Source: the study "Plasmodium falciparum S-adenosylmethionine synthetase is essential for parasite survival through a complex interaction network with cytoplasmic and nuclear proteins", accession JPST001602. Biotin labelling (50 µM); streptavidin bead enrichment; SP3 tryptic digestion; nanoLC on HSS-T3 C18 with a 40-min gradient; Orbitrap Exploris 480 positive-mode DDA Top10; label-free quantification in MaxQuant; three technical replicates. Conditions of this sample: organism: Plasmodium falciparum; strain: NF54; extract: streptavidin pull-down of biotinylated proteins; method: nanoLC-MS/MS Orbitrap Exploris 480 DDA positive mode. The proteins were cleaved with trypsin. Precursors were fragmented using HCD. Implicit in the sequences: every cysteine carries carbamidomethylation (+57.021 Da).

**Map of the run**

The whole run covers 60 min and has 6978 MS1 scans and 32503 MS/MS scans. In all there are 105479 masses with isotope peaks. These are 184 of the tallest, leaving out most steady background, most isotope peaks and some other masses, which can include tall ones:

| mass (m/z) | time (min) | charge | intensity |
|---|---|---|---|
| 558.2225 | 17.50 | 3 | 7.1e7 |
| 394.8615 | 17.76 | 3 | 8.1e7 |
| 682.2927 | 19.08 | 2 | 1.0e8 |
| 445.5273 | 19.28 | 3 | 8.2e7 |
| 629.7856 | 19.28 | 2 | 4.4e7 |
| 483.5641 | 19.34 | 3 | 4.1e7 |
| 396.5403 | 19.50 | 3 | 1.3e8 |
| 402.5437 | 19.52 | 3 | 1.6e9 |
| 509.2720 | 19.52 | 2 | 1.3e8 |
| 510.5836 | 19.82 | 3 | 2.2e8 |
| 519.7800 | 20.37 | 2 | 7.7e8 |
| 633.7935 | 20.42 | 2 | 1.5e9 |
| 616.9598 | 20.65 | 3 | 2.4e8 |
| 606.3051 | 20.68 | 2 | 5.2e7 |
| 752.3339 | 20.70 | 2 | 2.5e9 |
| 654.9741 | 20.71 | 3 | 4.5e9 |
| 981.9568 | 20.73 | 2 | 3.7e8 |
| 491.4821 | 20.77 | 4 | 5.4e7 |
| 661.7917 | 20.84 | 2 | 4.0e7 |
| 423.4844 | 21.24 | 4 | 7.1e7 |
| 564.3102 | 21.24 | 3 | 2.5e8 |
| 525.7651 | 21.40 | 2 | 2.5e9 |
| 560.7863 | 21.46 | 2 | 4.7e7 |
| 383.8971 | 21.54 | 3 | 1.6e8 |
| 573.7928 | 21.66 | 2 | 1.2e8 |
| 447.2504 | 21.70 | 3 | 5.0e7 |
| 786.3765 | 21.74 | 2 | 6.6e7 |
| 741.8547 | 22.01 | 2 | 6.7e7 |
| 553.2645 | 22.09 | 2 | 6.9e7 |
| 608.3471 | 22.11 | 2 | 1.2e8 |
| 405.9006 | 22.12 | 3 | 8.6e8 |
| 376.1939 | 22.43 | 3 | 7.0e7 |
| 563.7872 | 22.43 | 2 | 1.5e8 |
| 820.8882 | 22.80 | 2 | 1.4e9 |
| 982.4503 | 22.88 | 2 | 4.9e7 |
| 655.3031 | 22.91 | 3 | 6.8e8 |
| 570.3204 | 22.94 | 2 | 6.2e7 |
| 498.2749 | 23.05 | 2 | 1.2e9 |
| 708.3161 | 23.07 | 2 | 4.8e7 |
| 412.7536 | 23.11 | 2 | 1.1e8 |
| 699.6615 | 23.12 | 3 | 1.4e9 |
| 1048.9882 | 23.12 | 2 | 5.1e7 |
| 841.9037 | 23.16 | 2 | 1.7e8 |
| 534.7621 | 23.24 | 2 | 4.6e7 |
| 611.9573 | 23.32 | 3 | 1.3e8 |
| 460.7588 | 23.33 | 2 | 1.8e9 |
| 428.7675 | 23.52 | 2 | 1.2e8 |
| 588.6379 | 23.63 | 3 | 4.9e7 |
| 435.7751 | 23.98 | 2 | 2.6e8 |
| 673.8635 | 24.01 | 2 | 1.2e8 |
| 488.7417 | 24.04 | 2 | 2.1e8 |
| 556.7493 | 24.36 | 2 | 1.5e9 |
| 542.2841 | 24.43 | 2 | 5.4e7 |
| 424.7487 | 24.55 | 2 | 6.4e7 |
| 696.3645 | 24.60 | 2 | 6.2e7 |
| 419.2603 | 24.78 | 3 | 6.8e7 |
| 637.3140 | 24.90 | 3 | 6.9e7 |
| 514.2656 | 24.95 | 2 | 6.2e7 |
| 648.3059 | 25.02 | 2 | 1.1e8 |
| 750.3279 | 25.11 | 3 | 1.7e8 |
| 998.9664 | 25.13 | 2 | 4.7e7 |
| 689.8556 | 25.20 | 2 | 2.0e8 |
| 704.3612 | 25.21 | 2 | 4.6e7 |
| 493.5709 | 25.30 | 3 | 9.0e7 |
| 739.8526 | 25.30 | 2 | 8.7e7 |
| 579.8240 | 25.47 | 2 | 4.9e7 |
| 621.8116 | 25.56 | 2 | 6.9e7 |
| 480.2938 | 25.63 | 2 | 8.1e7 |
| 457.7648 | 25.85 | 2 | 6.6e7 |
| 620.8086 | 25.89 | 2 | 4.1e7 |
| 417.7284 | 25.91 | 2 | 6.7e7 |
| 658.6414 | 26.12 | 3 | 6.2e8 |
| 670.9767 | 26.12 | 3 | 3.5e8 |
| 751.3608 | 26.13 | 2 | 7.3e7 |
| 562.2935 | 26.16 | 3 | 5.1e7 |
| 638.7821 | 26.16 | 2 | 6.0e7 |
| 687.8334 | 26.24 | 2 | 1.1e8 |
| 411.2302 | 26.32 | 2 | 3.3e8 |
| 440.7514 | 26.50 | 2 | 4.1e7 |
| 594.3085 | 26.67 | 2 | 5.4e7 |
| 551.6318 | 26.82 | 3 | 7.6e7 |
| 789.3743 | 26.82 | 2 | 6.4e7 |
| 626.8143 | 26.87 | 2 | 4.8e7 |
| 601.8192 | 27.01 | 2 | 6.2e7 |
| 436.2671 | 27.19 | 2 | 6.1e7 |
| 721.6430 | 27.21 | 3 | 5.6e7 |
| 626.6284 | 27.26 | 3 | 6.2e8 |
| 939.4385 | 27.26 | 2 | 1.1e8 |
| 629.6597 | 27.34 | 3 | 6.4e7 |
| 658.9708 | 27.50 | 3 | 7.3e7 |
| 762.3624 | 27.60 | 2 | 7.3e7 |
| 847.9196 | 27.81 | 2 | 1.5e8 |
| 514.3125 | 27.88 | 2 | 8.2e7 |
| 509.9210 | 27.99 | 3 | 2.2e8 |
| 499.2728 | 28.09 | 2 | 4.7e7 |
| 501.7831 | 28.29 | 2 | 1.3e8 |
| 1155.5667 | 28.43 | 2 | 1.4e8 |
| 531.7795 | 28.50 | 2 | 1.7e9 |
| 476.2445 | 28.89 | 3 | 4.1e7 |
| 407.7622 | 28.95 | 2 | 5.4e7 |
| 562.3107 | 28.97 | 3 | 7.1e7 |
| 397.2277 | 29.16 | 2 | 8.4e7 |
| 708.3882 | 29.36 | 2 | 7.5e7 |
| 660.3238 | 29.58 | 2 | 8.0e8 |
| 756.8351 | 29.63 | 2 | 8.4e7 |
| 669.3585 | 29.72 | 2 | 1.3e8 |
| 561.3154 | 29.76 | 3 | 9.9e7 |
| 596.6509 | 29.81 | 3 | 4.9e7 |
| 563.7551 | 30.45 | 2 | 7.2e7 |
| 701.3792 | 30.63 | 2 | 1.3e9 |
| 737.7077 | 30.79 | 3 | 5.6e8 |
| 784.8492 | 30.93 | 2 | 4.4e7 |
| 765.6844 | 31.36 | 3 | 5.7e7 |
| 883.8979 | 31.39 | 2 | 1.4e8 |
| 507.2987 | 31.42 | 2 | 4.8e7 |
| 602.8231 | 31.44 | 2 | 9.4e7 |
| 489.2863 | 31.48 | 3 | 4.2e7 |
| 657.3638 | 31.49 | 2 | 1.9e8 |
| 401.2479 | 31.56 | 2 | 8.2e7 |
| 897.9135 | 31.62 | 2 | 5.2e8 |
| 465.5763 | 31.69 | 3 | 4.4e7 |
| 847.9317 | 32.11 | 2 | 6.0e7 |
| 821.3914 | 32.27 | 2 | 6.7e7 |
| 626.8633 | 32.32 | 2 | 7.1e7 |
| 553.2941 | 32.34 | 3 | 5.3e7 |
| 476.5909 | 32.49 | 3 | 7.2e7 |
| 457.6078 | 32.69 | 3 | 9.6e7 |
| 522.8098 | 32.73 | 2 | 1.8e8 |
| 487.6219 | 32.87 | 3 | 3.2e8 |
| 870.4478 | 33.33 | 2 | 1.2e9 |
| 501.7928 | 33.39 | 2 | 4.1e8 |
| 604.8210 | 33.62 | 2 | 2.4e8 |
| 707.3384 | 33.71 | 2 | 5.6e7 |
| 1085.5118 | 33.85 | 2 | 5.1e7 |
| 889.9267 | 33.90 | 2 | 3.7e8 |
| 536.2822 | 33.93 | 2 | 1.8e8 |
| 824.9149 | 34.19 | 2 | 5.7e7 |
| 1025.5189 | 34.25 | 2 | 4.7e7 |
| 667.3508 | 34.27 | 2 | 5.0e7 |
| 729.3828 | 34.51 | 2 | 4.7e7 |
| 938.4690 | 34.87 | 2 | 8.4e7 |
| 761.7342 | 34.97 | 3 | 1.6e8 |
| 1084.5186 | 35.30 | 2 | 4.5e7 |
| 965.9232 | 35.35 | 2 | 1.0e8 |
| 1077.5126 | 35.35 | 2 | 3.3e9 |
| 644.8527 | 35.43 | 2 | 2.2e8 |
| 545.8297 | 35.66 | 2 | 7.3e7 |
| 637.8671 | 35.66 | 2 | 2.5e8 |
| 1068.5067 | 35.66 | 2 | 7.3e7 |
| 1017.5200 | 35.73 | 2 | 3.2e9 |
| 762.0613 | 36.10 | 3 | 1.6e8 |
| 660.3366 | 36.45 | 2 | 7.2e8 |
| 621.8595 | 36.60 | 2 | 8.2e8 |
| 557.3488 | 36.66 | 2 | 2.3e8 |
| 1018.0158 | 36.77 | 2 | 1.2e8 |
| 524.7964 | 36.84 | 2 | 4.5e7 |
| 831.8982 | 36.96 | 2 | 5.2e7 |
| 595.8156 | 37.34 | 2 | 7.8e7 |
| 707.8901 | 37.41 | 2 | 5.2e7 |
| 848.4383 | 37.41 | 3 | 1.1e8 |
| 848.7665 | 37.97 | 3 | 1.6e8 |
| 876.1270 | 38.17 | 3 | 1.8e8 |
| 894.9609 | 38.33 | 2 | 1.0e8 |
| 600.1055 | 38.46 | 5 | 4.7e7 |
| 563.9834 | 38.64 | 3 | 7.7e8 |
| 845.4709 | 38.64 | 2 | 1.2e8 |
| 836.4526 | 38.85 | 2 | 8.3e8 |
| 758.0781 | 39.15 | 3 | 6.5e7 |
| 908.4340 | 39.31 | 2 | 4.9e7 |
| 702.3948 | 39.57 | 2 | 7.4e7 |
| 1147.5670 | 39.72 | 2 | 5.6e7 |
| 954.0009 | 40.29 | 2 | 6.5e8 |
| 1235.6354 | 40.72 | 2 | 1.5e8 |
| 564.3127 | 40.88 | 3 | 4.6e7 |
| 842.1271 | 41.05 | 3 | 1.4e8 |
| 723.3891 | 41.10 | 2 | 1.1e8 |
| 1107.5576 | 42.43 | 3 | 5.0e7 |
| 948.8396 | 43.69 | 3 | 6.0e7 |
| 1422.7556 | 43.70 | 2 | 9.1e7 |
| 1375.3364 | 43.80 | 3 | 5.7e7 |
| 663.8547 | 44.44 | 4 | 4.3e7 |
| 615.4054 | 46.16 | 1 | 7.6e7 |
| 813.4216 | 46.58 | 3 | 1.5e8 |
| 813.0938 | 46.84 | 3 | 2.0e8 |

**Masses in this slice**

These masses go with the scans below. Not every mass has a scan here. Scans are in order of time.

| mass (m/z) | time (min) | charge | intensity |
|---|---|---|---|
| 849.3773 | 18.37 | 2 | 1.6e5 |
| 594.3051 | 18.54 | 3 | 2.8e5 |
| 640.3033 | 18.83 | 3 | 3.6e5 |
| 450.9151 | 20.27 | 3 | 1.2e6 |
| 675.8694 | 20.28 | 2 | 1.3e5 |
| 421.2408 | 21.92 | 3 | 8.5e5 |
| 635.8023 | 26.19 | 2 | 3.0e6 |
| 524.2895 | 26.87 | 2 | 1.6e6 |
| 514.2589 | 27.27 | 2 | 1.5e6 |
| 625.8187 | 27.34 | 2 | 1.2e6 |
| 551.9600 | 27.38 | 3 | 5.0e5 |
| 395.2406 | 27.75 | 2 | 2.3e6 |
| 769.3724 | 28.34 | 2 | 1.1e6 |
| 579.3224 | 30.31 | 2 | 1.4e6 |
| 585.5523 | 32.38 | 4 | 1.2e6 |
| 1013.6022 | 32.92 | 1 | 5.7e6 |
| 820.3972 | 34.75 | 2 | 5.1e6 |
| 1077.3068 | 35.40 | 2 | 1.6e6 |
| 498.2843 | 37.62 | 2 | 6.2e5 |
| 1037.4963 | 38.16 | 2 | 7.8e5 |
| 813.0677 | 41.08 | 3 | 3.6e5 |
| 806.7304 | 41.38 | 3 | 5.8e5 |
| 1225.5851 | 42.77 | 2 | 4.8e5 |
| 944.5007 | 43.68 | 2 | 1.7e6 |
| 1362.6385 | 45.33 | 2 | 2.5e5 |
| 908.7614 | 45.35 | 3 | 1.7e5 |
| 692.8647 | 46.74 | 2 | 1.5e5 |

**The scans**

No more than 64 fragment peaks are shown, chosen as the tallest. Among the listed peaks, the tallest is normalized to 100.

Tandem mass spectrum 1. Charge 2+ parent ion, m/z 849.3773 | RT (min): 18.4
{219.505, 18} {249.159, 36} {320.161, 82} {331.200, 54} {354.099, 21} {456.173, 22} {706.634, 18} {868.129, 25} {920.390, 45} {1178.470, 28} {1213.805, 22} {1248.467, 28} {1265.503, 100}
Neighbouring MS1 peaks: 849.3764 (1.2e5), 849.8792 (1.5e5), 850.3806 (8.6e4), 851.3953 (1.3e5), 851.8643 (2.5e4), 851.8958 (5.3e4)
Identified fragments:
  1265.503 y11+
  320.161 b3+
  331.200 y3+
  920.390 y8+
  1178.470 y10+
  1248.467 y11-NH3+
Proposed peptide: GVYISEESNNNCPSK
Conf.: fairly high, 90%

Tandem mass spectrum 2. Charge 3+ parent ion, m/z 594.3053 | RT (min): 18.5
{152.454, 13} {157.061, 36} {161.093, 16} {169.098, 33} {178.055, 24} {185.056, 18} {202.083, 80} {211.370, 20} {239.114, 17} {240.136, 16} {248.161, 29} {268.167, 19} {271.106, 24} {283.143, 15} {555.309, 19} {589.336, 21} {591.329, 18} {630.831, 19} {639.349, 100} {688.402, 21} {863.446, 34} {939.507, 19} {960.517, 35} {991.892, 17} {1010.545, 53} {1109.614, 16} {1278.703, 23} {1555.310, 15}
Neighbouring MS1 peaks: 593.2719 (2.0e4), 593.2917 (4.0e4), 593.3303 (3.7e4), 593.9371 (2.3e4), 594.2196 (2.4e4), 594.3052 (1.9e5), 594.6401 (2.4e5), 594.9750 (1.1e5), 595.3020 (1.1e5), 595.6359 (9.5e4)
Identified fragments:
  639.349 y12++
  202.083 b2+
  1010.545 y9+
  169.098 internal PA
  248.161 y2+
  271.106 b3-H2O+
  589.336 y5+
  688.402 y6+
  939.507 y8+
  555.309 y10++
  268.167 internal PAV
  185.056 b2-NH3+
  1109.614 y10+
  283.143 internal NPA
Proposed peptide: SNSTNPAVANHVNNLTK
Conf.: high, 99%

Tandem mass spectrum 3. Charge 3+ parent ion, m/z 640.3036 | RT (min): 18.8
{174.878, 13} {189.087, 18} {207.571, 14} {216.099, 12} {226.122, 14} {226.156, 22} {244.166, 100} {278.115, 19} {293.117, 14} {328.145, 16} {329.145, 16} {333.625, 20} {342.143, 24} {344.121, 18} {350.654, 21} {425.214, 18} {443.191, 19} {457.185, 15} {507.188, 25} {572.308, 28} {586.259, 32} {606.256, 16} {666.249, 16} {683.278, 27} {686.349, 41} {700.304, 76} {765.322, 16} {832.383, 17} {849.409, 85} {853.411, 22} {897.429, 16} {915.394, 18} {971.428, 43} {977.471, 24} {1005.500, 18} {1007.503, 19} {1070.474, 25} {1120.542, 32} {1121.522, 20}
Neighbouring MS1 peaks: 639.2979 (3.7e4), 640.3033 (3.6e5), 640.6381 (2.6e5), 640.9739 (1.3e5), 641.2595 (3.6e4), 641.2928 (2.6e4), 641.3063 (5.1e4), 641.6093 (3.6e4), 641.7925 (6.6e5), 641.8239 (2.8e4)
Identified fragments:
  244.166 y2+
  849.409 y7+
  700.304 b6+
  971.428 b9+
  686.349 y6+
  586.259 b5+
  1120.542 y10+
  572.308 y5+
  683.278 b6-NH3+
  1070.474 b10+
  507.188 internal YNDN
  342.143 b6-NH3++
  226.156 y2-H2O+
  350.654 b6++
  443.191 internal NNVD
  278.115 internal YN
  1005.500 y9+
  344.121 internal NDN
  425.214 y7++
  832.383 y7-NH3+
  329.145 internal NVD
  226.122 b2-NH3+
Proposed peptide: KNDNNNVDGVYNDNVPK
Conf.: high, 99%

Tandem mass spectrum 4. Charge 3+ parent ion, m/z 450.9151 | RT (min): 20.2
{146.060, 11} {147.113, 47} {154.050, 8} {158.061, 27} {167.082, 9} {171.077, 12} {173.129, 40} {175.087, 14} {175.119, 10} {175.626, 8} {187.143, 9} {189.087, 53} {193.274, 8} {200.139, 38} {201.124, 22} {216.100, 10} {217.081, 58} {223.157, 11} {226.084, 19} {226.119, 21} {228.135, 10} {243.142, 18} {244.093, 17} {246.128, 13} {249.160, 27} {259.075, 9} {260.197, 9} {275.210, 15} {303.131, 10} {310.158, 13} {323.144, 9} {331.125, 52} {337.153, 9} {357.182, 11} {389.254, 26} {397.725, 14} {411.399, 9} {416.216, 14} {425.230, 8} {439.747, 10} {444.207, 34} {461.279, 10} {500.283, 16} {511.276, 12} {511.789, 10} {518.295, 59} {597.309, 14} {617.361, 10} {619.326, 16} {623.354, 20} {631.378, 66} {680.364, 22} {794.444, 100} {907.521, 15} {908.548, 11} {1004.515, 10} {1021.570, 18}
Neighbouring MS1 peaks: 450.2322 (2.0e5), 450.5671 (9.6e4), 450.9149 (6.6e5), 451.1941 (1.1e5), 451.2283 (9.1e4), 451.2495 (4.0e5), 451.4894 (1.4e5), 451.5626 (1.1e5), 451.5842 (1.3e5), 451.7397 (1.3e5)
Identified fragments:
  794.444 y6+
  631.378 y5+
  518.295 y4+
  217.081 internal SE
  189.087 internal SE-CO
  331.125 internal SEN
  147.113 y1+
  173.129 a2+
  200.139 internal NI-CO
  444.207 b4+
  389.254 y3+
  201.124 b2+
  226.084 internal EN-H2O
  1021.570 y8+
  244.093 internal EN
  619.326 y10++
  500.283 y4-H2O+
  907.521 y7+
  275.210 y2+
  397.725 y6++
  416.216 a4+
  228.135 internal NI
  216.100 internal EN-CO
Proposed peptide: ISENIYIENKK
Conf.: high, 99%

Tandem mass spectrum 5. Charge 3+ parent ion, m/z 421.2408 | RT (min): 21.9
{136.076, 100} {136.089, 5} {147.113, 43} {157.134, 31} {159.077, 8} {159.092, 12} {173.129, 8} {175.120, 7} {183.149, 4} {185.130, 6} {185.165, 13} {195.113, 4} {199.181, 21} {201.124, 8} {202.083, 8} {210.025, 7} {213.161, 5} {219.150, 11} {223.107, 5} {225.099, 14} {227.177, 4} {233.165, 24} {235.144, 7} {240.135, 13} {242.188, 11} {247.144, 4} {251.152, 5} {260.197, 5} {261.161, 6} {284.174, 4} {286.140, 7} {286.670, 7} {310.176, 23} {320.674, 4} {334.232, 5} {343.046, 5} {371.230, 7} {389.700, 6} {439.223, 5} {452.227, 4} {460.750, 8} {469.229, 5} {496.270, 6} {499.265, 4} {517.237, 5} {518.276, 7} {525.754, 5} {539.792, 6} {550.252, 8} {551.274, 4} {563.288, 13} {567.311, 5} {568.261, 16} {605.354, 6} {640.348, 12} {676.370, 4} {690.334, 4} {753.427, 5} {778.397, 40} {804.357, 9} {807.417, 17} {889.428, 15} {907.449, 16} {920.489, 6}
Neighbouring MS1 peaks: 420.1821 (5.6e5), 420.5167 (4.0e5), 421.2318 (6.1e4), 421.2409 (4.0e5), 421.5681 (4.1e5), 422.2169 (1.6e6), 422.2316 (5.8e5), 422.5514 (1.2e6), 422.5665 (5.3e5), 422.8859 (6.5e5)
Identified fragments:
  136.076 imm. Y
  147.113 y1+
  778.397 y6+
  310.176 y2+
  199.181 a2+
  907.449 y7+
  568.261 y4+
  889.428 y7-H2O+
  242.188 internal IK
  550.252 y4-H2O+
  371.230 internal IKE
  518.276 y8++
  389.700 y6++
  469.229 internal EPLE
  439.223 y3+
  227.177 b2+
Proposed peptide: IIKEPLEEYK
Conf.: high, 99%

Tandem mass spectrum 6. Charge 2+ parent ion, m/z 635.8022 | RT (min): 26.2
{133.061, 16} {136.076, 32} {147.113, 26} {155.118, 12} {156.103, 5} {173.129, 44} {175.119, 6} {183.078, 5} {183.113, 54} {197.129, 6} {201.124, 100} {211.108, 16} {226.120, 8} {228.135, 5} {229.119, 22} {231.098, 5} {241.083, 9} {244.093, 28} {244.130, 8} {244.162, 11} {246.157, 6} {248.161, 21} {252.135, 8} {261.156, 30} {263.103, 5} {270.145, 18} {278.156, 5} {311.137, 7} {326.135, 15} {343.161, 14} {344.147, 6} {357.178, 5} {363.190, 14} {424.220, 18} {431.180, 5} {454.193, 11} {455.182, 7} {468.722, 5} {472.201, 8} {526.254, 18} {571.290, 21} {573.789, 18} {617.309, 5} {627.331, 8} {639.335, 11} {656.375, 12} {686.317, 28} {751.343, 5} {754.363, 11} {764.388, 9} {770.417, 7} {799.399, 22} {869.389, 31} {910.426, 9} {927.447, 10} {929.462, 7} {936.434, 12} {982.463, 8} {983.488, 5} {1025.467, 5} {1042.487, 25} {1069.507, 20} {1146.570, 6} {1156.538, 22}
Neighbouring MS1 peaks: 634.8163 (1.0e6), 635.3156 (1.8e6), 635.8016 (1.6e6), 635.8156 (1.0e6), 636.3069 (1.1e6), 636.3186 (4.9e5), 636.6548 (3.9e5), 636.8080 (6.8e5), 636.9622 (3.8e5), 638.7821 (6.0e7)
Identified fragments:
  201.124 a2+
  136.076 imm. Y
  261.156 y2+
  244.093 internal DQ
  686.317 y5+
  147.113 y1+
  1042.487 y8+
  799.399 y6+
  229.119 b2+
  571.290 y4+
  424.220 y3+
  211.108 b2-H2O+
  326.135 b3-H2O+
  343.161 internal VDQ
  454.193 b4-H2O+
  910.426 y7-NH3+
  244.130 y2-NH3+
  472.201 b4+
  455.182 b4-NH3+
  344.147 b3+
  263.103 internal DF
  1025.467 y8-NH3+
  357.178 internal DQL
Proposed peptide: EVDQLDFYNK
Conf.: high, 99%
Looks chimeric with: EAQEESSPIGDHGTFFR/3 at m/z 636.29, with y1+ 175.119, y5+ 627.331, y6+ 764.388, y8+ 936.434, y10+ 1146.570

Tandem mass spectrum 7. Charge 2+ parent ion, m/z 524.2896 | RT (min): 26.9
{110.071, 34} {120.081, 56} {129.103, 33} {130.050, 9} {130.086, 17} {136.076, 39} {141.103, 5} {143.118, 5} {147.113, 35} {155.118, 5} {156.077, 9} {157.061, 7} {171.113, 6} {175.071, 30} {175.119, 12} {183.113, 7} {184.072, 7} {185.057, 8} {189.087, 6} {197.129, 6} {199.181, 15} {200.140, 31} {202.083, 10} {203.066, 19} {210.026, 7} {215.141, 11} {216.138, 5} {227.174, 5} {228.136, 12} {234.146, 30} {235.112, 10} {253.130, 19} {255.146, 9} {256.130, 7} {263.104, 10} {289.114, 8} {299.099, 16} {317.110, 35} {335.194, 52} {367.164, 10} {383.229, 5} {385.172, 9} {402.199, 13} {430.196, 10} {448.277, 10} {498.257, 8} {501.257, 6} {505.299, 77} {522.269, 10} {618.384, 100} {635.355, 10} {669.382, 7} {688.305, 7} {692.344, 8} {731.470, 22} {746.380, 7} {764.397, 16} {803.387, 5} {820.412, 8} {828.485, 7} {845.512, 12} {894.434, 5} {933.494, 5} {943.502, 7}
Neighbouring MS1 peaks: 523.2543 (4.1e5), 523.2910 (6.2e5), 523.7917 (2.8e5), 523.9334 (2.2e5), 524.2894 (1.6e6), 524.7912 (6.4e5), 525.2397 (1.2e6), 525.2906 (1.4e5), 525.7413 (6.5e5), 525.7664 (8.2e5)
Identified fragments:
  618.384 y6+
  505.299 y5+
  335.194 y3+
  147.113 y1+
  317.110 b3+
  129.103 y1-H2O+
  200.140 internal NI-CO
  234.146 y2+
  175.071 a2+
  731.470 y7+
  203.066 b2+
  130.086 y1-NH3+
  299.099 b3-H2O+
  199.181 internal IL-CO
  402.199 a4+
  845.512 y8+
  228.136 internal NI
  215.141 internal IT
  202.083 internal SN
  430.196 b4+
  448.277 y4+
  289.114 a3+
  185.057 b2-H2O+
  184.072 internal SN-H2O
  828.485 y8-NH3+
  197.129 internal IT-H2O
  171.113 internal LG
  189.087 internal TS
  216.138 y2-H2O+
  227.174 internal IL
  143.118 internal LG-CO
Proposed peptide: DSNILGITSK
Conf.: high, 99%

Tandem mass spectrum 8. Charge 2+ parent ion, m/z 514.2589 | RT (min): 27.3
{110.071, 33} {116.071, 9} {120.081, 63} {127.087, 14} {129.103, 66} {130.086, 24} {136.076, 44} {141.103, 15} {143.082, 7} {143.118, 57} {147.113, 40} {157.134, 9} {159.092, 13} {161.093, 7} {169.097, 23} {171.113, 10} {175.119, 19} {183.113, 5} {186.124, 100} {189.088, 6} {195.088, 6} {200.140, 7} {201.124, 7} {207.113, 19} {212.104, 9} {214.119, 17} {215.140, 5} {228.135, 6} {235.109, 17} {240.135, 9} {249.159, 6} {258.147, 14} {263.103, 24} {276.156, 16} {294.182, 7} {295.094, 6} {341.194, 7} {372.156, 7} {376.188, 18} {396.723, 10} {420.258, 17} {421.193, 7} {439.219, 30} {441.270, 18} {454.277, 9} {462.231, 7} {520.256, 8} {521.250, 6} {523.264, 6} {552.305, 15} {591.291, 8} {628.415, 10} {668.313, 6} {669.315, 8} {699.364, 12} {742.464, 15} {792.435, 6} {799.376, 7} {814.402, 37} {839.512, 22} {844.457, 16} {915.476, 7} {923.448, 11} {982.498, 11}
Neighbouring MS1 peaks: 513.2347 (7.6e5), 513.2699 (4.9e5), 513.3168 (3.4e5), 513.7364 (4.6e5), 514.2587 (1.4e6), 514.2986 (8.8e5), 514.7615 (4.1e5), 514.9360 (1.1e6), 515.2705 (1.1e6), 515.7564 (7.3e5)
Identified fragments:
  186.124 a2+
  129.103 y1-H2O+
  120.081 imm. F
  136.076 imm. Y
  147.113 y1+
  814.402 y6+
  439.219 y3+
  130.086 y1-NH3+
  376.188 internal DFL
  214.119 b2+
  276.156 y2+
  552.305 y4+
  258.147 y2-H2O+
  699.364 y5+
Proposed peptide: NVDFLYEK
Conf.: high, 99%

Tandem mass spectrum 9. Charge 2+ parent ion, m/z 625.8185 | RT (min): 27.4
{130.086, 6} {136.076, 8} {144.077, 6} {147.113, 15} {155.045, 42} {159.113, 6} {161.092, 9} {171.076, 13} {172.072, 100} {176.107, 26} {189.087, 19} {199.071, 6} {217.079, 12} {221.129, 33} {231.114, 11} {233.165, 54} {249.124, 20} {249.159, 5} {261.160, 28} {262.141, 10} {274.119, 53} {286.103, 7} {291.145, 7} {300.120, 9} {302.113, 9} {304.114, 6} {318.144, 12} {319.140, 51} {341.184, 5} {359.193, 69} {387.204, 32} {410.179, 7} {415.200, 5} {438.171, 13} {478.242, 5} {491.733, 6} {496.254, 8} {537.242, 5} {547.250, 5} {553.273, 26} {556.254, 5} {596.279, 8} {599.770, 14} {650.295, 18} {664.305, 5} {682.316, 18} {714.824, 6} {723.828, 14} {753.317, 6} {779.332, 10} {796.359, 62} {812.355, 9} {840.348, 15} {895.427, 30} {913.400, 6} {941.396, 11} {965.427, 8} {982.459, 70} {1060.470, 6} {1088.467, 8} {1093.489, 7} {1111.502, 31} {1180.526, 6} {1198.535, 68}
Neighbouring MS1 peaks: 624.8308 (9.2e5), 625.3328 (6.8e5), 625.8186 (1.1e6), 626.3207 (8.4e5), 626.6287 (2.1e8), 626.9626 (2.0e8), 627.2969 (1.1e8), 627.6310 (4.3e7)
Identified fragments:
  261.160 y2+
  147.113 y1+
  136.076 imm. Y
  130.086 y1-NH3+
  249.159 a2+
Proposed peptide: YLIELNDENK
Conf.: low, 60%
Looks chimeric with: GNFLFTSESVNEGHPDK/3 at m/z 626.63, with b2+ 172.072, y2+ 262.141, b3+ 319.140, y3+ 359.193, y4+ 496.254, y5+ 553.273, y6+ 682.316, y7+ 796.359, y8+ 895.427, y9+ 982.459, y10+ 1111.502, y11+ 1198.535

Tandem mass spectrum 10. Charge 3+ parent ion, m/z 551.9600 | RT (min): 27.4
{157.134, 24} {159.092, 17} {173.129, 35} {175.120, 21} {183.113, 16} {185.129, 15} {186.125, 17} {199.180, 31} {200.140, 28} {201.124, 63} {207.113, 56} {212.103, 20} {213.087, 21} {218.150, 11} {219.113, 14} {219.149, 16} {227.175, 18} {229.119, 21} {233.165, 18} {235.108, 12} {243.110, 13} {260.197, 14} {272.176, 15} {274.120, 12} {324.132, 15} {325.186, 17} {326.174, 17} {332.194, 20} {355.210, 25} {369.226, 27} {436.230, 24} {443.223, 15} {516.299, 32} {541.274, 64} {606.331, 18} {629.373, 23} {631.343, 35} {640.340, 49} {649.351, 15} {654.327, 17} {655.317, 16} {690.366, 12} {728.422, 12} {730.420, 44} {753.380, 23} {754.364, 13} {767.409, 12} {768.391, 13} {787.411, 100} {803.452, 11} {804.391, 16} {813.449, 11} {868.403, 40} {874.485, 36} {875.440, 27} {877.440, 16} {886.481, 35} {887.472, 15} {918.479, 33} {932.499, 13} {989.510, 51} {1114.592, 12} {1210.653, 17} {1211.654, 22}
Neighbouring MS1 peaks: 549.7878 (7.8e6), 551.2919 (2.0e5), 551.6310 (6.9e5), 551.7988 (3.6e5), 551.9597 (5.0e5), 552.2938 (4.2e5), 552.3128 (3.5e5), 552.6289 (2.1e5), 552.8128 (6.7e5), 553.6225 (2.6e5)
Identified fragments:
  787.411 y7+
  541.274 y5+
  201.124 b2+
  640.340 y6+
  173.129 a2+
  886.481 y8+
  200.140 y2-H2O+
  355.210 y3+
  1211.654 y11+
  606.331 y11++
  326.174 internal PN[+0.9840]L
  183.113 b2-H2O+
  324.132 internal GEH
  443.223 b4+
  768.391 b7+
  1114.592 y10+
  218.150 y2+
Proposed peptide: LSNQPN[+0.9840]LVFVGEHAK
Conf.: fairly high, 95%

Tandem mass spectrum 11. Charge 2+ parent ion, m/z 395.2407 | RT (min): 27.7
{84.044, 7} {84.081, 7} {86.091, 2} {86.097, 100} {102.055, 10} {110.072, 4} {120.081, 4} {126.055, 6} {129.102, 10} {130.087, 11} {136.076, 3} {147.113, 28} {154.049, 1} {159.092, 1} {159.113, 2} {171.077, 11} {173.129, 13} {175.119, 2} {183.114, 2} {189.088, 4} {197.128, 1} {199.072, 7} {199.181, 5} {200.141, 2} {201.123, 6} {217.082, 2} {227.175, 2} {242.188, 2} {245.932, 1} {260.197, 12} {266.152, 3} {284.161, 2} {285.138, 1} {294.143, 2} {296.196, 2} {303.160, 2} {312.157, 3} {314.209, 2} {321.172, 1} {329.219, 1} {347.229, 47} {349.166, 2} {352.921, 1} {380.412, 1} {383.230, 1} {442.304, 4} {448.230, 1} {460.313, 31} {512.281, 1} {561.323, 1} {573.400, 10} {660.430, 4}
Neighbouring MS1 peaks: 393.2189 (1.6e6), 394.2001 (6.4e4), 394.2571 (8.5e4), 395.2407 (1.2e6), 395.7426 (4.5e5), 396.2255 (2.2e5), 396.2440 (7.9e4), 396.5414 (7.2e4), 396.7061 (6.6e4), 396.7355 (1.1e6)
Identified fragments:
  86.097 imm. L/I
  347.229 y3+
  460.313 y4+
  147.113 y1+
  173.129 internal SL-CO
  260.197 y2+
  130.087 y1-NH3+
  573.400 y5+
  129.102 y1-H2O+
  102.055 a1+
  199.072 b2-H2O+
  84.081 imm. K-NH3
  84.044 imm. E-H2O
  201.123 internal SL
  199.181 internal LL-CO
  189.088 a2+
  660.430 y6+
  442.304 y4-H2O+
  312.157 b3-H2O+
  314.209 internal SLL
  227.175 internal LL
  296.196 internal SLL-H2O
  183.114 internal SL-H2O
  217.082 b2+
  242.188 y2-H2O+
  329.219 y3-H2O+
Proposed peptide: ESLLSLK
Conf.: fairly high, 90%

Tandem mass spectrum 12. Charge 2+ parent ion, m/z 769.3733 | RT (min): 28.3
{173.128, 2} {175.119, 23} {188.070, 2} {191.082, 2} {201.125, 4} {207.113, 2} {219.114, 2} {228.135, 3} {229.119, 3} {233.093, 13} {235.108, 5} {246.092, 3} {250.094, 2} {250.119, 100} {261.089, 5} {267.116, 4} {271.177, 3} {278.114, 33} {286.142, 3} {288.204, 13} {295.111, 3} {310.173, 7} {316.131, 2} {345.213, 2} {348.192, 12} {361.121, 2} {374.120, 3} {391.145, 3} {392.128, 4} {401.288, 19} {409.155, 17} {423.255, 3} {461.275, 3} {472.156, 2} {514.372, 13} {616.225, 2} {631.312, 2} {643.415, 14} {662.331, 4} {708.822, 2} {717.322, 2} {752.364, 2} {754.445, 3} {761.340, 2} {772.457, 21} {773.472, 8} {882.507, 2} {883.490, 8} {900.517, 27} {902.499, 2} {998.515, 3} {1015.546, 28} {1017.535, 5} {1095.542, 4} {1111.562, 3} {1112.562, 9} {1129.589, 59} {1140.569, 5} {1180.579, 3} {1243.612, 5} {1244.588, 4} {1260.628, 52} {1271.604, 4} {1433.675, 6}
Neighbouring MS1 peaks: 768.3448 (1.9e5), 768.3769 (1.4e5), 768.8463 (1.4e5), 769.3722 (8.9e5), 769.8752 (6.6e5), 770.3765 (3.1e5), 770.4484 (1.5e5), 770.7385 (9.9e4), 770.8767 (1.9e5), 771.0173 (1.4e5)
Identified fragments:
  250.119 a2+
  1129.589 y9+
  1260.628 y10+
  278.114 b2+
  1015.546 y8+
  900.517 y7+
  175.119 y1+
  772.457 y6+
  401.288 y3+
  409.155 b3+
  643.415 y5+
  514.372 y4+
  288.204 y2+
  1112.562 y9-NH3+
  883.490 y7-NH3+
  1243.612 y10-NH3+
  261.089 b2-NH3+
  267.116 internal YM-CO
  392.128 b3-NH3+
  246.092 internal MN
  271.177 y2-NH3+
  998.515 y8-NH3+
  295.111 internal YM
  754.445 y6-H2O+
  391.145 b3-H2O+
  882.507 y7-H2O+
  361.121 internal MND
Proposed peptide: NYMNDQEEIIIR
Conf.: high, 99%

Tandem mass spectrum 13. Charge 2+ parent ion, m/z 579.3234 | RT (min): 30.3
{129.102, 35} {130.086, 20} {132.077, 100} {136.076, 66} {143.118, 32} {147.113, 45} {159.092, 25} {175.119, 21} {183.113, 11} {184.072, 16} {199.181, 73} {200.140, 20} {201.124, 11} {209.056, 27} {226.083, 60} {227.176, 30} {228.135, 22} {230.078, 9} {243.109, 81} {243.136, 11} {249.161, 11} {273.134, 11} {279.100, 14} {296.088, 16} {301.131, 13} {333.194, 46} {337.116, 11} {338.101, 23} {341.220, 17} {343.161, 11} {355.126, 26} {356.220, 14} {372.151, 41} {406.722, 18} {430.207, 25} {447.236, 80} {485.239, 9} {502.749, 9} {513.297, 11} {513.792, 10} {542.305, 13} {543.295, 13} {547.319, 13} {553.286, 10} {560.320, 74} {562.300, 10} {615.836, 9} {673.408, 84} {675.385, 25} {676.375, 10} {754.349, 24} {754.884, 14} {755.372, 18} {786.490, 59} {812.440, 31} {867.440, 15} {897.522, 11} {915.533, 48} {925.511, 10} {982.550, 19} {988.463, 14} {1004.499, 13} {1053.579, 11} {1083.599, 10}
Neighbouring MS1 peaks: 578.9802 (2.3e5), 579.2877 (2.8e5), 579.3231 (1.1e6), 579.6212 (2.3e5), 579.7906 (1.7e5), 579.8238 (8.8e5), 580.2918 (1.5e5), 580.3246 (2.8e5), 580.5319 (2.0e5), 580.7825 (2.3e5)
Identified fragments:
  673.408 y5+
  243.109 b2+
  447.236 y3+
  560.320 y4+
  199.181 internal II-CO
  226.083 b2-NH3+
  786.490 y6+
  915.533 y7+
  333.194 y2+
  147.113 y1+
  372.151 b3+
  129.102 y1-H2O+
  227.176 internal II
  355.126 b3-NH3+
  430.207 y3-NH3+
  159.092 imm. W
  228.135 internal IN
  130.086 y1-NH3+
  200.140 internal IN-CO
  341.220 internal IIN
  356.220 internal EII
  301.131 internal NW
  543.295 y4-NH3+
  243.136 internal EI
  513.297 y8-H2O++
  897.522 y7-H2O+
  273.134 internal NW-CO
  513.792 y8-NH3++
  485.239 b4+
Proposed peptide: NQEIIINWK
Conf.: high, 99%

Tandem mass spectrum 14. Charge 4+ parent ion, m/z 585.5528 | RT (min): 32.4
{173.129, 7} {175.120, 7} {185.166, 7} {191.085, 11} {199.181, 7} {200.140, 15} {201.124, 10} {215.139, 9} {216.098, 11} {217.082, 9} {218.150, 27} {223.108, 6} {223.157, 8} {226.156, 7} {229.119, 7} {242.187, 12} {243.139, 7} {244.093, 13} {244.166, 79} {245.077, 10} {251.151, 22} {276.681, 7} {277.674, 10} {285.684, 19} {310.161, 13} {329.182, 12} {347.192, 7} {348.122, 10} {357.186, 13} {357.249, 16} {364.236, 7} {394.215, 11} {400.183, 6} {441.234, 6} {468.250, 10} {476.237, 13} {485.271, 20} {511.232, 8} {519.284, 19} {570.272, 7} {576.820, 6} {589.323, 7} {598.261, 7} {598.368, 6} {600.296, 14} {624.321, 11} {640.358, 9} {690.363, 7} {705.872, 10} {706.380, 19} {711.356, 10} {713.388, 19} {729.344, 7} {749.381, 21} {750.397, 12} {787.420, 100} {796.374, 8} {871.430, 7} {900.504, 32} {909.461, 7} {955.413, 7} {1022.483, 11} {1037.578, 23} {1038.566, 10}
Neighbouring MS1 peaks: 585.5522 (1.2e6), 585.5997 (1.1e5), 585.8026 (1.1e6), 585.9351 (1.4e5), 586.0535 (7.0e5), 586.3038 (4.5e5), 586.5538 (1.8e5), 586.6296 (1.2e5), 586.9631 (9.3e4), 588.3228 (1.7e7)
Identified fragments:
  787.420 y7+
  900.504 y8+
  218.150 y2+
  1037.578 y9+
  251.151 internal IH
  749.381 y13++
  485.271 b4+
  519.284 y9++
  713.388 b6+
  200.140 y2-H2O+
  476.237 y4+
  244.093 internal NE
  329.182 y3-H2O+
  242.187 b2+
  394.215 y7++
  216.098 internal NE-CO
  705.872 y12++
  245.077 internal DE
  201.124 y2-NH3+
  348.122 internal ESM
  468.250 b4-NH3+
  217.082 internal ES
  640.358 y11++
  215.139 internal TI
  511.232 internal MEIH
  223.157 internal IH-CO
  243.139 b4++
  871.430 y15++
  589.323 y5+
  364.236 internal IHL
  229.119 internal ID
  347.192 y3+
  690.363 y6+
  441.234 internal PTIE
Proposed peptide: LKNEIDESMEIHLPTIEEAK
Conf.: high, 99%

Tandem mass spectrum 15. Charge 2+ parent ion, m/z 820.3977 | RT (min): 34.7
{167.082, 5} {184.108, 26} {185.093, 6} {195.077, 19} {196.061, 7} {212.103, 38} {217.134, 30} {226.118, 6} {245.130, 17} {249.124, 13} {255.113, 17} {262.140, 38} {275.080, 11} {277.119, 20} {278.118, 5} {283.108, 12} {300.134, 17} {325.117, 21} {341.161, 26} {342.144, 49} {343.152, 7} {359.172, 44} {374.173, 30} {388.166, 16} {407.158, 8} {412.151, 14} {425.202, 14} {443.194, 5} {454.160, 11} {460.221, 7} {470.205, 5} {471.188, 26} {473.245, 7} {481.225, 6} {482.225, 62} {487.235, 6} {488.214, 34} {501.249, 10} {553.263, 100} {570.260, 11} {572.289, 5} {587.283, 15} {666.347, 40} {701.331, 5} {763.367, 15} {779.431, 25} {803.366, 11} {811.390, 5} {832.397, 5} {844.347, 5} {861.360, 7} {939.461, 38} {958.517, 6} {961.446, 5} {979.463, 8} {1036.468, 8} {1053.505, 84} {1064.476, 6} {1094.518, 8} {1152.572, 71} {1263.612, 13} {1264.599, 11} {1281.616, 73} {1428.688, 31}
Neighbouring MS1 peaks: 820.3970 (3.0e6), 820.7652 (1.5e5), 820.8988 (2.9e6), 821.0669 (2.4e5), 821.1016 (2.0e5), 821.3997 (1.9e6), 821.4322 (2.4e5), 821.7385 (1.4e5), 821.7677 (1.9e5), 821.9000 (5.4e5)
Identified fragments:
  553.263 y5+
  1053.505 y9+
  1281.616 y11+
  1152.572 y10+
  482.225 y4+
  342.144 b3-NH3+
  359.172 b3+
  666.347 y6+
  262.140 y2+
  212.103 b2+
  939.461 y8+
  488.214 b4+
  1428.688 y12+
  217.134 internal PF-CO
  374.173 internal PFE
  341.161 b3-H2O+
  184.108 a2+
  471.188 b4-NH3+
  779.431 y7+
  277.119 internal FE
  195.077 b2-NH3+
  245.130 internal PF
  388.166 internal NCL
  587.283 b5+
  763.367 y13++
  425.202 y3+
  249.124 internal FE-CO
  1263.612 y11-H2O+
  275.080 internal NC
  570.260 b5-NH3+
  1264.599 y11-NH3+
  501.249 internal NCLI
  407.158 internal AGYD
  861.360 b7+
  460.221 a4+
  487.235 internal VNCL
  811.390 prec-H2O++
  470.205 b4-H2O+
  701.331 b6+
Proposed peptide: NPFEVNCLIAGYDK
Conf.: high, 99%

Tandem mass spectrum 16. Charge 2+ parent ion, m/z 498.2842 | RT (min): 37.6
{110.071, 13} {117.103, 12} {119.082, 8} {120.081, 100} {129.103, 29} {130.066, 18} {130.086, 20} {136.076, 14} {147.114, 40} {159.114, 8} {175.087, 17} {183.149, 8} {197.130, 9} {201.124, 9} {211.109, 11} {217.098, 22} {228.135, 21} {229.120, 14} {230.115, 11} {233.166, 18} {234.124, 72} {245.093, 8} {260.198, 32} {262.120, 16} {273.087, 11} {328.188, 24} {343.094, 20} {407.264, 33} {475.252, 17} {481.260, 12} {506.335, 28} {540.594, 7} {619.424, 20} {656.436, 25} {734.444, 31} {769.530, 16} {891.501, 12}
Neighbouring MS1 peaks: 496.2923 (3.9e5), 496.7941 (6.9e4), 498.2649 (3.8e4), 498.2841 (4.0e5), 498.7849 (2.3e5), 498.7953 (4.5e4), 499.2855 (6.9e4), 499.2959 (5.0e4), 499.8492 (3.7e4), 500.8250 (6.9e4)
Identified fragments:
  120.081 imm. F
  234.124 a2+
  147.114 y1+
  407.264 y3+
  260.198 y2+
  734.444 y6+
  129.103 y1-H2O+
  506.335 y4+
  328.188 internal DIV
  130.086 y1-NH3+
  619.424 y5+
  262.120 b2+
  229.120 internal DI
  201.124 internal DI-CO
  245.093 b2-NH3+
Proposed peptide: NFDIVFLK
Conf.: high, 99%

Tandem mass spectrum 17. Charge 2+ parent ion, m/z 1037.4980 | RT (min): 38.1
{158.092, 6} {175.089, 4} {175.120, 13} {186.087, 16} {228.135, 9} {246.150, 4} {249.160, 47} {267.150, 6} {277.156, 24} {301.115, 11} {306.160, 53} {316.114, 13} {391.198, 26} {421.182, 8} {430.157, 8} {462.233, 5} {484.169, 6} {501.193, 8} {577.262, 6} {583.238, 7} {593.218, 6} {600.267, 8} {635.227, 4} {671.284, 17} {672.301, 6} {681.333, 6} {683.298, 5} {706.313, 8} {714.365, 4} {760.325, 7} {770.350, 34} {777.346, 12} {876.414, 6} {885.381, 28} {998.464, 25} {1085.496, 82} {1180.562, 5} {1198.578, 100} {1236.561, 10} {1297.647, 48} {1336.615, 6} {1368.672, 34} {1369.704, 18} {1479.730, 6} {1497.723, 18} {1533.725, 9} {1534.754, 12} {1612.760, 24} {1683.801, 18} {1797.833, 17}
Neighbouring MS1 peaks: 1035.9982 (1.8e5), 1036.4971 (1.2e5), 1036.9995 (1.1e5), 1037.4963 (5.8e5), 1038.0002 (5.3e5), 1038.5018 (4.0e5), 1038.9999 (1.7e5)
Identified fragments:
  1198.578 y10+
  1085.496 y9+
  306.160 y2+
  1297.647 y11+
  249.160 a2+
  1368.672 y12+
  770.350 y6+
  885.381 y7+
  391.198 b3+
  998.464 y8+
  1612.760 y14+
  277.156 b2+
  1683.801 y15+
  1497.723 y13+
  1797.833 y16+
  671.284 y5+
  186.087 internal NA
  316.114 internal ADE
  175.120 y1+
  777.346 b7+
  301.115 internal NAD
  228.135 internal IN
  421.182 y3+
  706.313 b6+
  430.157 internal NADE
  760.325 b7-NH3+
  876.414 b8+
  577.262 b5+
  1479.730 y13-H2O+
  158.092 y1-NH3+
  1180.562 y10-H2O+
  462.233 b4+
Proposed peptide: YINADEAVLSLDVSYDMR
Conf.: high, 99%

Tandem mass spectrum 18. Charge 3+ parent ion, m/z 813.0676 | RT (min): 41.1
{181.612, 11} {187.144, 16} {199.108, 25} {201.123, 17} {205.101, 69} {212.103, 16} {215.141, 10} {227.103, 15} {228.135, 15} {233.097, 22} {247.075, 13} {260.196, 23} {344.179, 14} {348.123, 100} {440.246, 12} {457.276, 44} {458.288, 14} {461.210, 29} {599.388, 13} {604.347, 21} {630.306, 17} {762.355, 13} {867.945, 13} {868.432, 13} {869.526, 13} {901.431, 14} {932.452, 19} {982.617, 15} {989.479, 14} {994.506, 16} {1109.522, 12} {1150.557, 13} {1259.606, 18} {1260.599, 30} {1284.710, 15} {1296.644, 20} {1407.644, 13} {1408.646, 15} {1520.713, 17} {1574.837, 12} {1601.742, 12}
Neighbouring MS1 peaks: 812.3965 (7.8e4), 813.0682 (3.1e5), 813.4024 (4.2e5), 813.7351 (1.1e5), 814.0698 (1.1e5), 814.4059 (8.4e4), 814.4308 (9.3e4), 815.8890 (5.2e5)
Identified fragments:
  348.123 b3+
  205.101 a2+
  457.276 y4+
  461.210 b4+
  233.097 b2+
  604.347 y5+
  932.452 y15++
  1259.606 y10+
  630.306 y10++
  1520.713 y12+
  187.144 internal TL-CO
  994.506 y8+
  212.103 internal PN
  228.135 internal LN
  247.075 internal MD
  867.945 y14++
  440.246 y4-NH3+
  215.141 internal TL
Proposed peptide: TMDLIETLNFHQNFEFPNVK
Conf.: high, 99%

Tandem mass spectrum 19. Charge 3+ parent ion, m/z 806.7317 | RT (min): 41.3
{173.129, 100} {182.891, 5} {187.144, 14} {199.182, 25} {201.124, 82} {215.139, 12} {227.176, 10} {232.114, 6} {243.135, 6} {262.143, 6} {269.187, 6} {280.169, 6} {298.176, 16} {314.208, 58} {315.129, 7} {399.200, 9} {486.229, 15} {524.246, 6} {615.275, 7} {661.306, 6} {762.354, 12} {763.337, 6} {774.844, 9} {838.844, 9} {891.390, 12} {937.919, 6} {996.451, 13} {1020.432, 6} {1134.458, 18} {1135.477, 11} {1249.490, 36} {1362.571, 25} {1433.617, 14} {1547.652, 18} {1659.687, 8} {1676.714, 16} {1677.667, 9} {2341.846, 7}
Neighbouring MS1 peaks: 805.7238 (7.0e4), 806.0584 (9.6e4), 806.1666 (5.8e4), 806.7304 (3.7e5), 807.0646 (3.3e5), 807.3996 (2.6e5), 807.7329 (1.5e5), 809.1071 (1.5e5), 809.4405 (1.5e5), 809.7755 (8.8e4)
Identified fragments:
  173.129 a2+
  201.124 b2+
  314.208 b3+
  1249.490 y10+
  1362.571 y11+
  199.182 internal IL-CO
  1547.652 y13+
  1134.458 y9+
  1676.714 y14+
  486.229 y4+
  187.144 internal IT-CO
  1433.617 y12+
  996.451 y17++
  215.139 internal IT
  762.354 y6+
  891.390 y7+
  227.176 internal IL
  838.844 y14++
  399.200 y3+
  1659.687 y14-NH3+
  615.275 y5+
  315.129 internal ENA
  1020.432 y8+
  243.135 internal IE
  262.143 y2+
Proposed peptide: SILITTIENALDNEEFESHDK
Conf.: high, 99%

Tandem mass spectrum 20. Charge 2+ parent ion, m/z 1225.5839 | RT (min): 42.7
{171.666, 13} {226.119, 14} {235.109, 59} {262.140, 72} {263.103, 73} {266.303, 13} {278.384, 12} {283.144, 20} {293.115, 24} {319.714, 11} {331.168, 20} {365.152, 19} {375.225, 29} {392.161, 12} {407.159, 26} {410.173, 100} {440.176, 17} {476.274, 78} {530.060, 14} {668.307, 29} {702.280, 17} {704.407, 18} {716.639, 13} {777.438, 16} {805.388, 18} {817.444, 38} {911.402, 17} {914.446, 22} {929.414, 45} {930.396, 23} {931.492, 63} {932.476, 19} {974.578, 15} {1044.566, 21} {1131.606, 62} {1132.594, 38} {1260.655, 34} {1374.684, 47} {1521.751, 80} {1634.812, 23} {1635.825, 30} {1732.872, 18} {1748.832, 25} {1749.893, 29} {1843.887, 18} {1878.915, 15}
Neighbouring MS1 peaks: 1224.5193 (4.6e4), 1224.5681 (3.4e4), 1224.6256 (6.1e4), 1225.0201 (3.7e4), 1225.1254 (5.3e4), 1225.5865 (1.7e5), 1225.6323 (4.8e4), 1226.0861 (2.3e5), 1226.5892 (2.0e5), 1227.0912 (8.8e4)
Identified fragments:
  410.173 b3+
  1521.751 y13+
  476.274 y4+
  263.103 b2+
  262.140 y2+
  931.492 y8+
  1131.606 y10+
  235.109 a2+
  1374.684 y12+
  929.414 b7+
  817.444 y7+
  1260.655 y11+
  1635.825 y14+ iso1
  375.225 y3+
  407.159 internal YEN
  293.115 internal YE
  1634.812 y14+
  914.446 y8-NH3+
  1044.566 y9+
  702.280 b5+
  911.402 b7-H2O+
  392.161 b3-H2O+
Proposed peptide: DFFYENLFNESINNNLTIDK
Conf.: high, 99%

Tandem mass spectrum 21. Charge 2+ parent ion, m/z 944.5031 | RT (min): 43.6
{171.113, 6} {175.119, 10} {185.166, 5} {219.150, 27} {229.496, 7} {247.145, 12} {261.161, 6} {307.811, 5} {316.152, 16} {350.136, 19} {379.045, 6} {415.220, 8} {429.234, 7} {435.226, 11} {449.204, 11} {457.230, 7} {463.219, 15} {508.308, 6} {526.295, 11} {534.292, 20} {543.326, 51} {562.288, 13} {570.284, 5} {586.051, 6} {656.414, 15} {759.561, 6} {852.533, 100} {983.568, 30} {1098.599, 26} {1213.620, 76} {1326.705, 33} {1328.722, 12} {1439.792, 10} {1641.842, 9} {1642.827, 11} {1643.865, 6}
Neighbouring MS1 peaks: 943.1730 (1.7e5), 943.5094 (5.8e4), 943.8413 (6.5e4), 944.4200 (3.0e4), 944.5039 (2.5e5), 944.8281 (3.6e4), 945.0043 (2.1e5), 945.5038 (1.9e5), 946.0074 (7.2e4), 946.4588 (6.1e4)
Identified fragments:
  852.533 y8+
  1213.620 y11+
  543.326 y5+
  1326.705 y12+
  983.568 y9+
  219.150 a2+
  1098.599 y10+
  534.292 a5+
  350.136 internal FSD
  316.152 internal SDL
  463.219 internal FSDL
  656.414 y6+
  562.288 b5+
  247.145 b2+
  449.204 b4+
  526.295 y5-NH3+
  175.119 y1+
  1439.792 y13+
  1641.842 y15+
  429.234 internal SDLI
  457.230 internal DLID
  171.113 internal GI
Proposed peptide: VFSDLIDDMPVLPTGIR
Conf.: high, 99%

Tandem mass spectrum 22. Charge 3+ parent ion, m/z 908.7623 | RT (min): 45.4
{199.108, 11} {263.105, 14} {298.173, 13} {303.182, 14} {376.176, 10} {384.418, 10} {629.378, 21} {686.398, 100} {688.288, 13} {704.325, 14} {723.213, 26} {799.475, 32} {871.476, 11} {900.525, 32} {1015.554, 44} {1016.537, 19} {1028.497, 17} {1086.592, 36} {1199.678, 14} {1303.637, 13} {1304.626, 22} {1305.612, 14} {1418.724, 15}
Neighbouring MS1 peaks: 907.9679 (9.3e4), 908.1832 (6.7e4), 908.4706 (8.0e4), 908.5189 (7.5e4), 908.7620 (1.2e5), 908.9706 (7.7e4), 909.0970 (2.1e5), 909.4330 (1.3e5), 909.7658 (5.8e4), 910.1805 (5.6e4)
Identified fragments:
  686.398 y6+
  1015.554 y9+
  1086.592 y10+
  900.525 y8+
  799.475 y7+
  629.378 y5+
  303.182 y2+
  1199.678 y11+
  263.105 b2+
  704.325 b6+
Proposed peptide: FDVDNLVDMCNSDLADTIGNLVQR
Conf.: fairly high, 90%

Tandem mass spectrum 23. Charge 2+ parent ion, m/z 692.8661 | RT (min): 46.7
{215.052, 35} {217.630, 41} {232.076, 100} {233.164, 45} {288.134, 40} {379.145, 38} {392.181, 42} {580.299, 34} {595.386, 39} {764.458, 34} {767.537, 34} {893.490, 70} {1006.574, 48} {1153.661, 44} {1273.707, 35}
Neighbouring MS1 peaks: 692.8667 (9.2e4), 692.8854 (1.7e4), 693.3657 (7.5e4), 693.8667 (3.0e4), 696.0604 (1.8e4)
Identified fragments:
  232.076 b2+
  893.490 y7+
  1006.574 y8+
  1153.661 y9+
  392.181 internal LDY
  379.145 b3+
  764.458 y6+
Proposed peptide: ACFLEILDYLK
Conf.: fairly high, 90%

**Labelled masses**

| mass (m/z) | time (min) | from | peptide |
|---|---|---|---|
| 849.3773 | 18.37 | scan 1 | GVYISEESNNNCPSK |
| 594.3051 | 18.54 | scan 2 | SNSTNPAVANHVNNLTK |
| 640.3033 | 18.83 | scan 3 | KNDNNNVDGVYNDNVPK |
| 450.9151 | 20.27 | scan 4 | ISENIYIENKK |
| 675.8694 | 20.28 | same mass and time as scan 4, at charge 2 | ISENIYIENKK |
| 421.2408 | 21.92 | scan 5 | IIKEPLEEYK |
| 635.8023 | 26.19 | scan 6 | EVDQLDFYNK |
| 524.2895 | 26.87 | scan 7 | DSNILGITSK |
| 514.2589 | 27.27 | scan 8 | NVDFLYEK |
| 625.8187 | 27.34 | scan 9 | YLIELNDENK (uncertain) |
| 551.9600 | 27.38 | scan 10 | LSNQPN[+0.9840]LVFVGEHAK |
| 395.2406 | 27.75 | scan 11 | ESLLSLK |
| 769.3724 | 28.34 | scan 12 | NYMNDQEEIIIR |
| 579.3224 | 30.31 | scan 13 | NQEIIINWK |
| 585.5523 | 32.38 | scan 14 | LKNEIDESMEIHLPTIEEAK |
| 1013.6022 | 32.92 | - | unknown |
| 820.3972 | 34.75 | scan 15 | NPFEVNCLIAGYDK |
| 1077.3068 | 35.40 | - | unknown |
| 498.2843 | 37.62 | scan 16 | NFDIVFLK |
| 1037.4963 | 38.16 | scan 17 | YINADEAVLSLDVSYDMR |
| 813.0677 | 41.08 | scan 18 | TMDLIETLNFHQNFEFPNVK |
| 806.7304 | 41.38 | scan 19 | SILITTIENALDNEEFESHDK |
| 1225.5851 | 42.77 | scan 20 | DFFYENLFNESINNNLTIDK |
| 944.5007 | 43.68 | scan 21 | VFSDLIDDMPVLPTGIR |
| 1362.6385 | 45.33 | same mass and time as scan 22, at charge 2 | FDVDNLVDMCNSDLADTIGNLVQR |
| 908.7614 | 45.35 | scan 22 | FDVDNLVDMCNSDLADTIGNLVQR |
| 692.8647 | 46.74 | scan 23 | ACFLEILDYLK |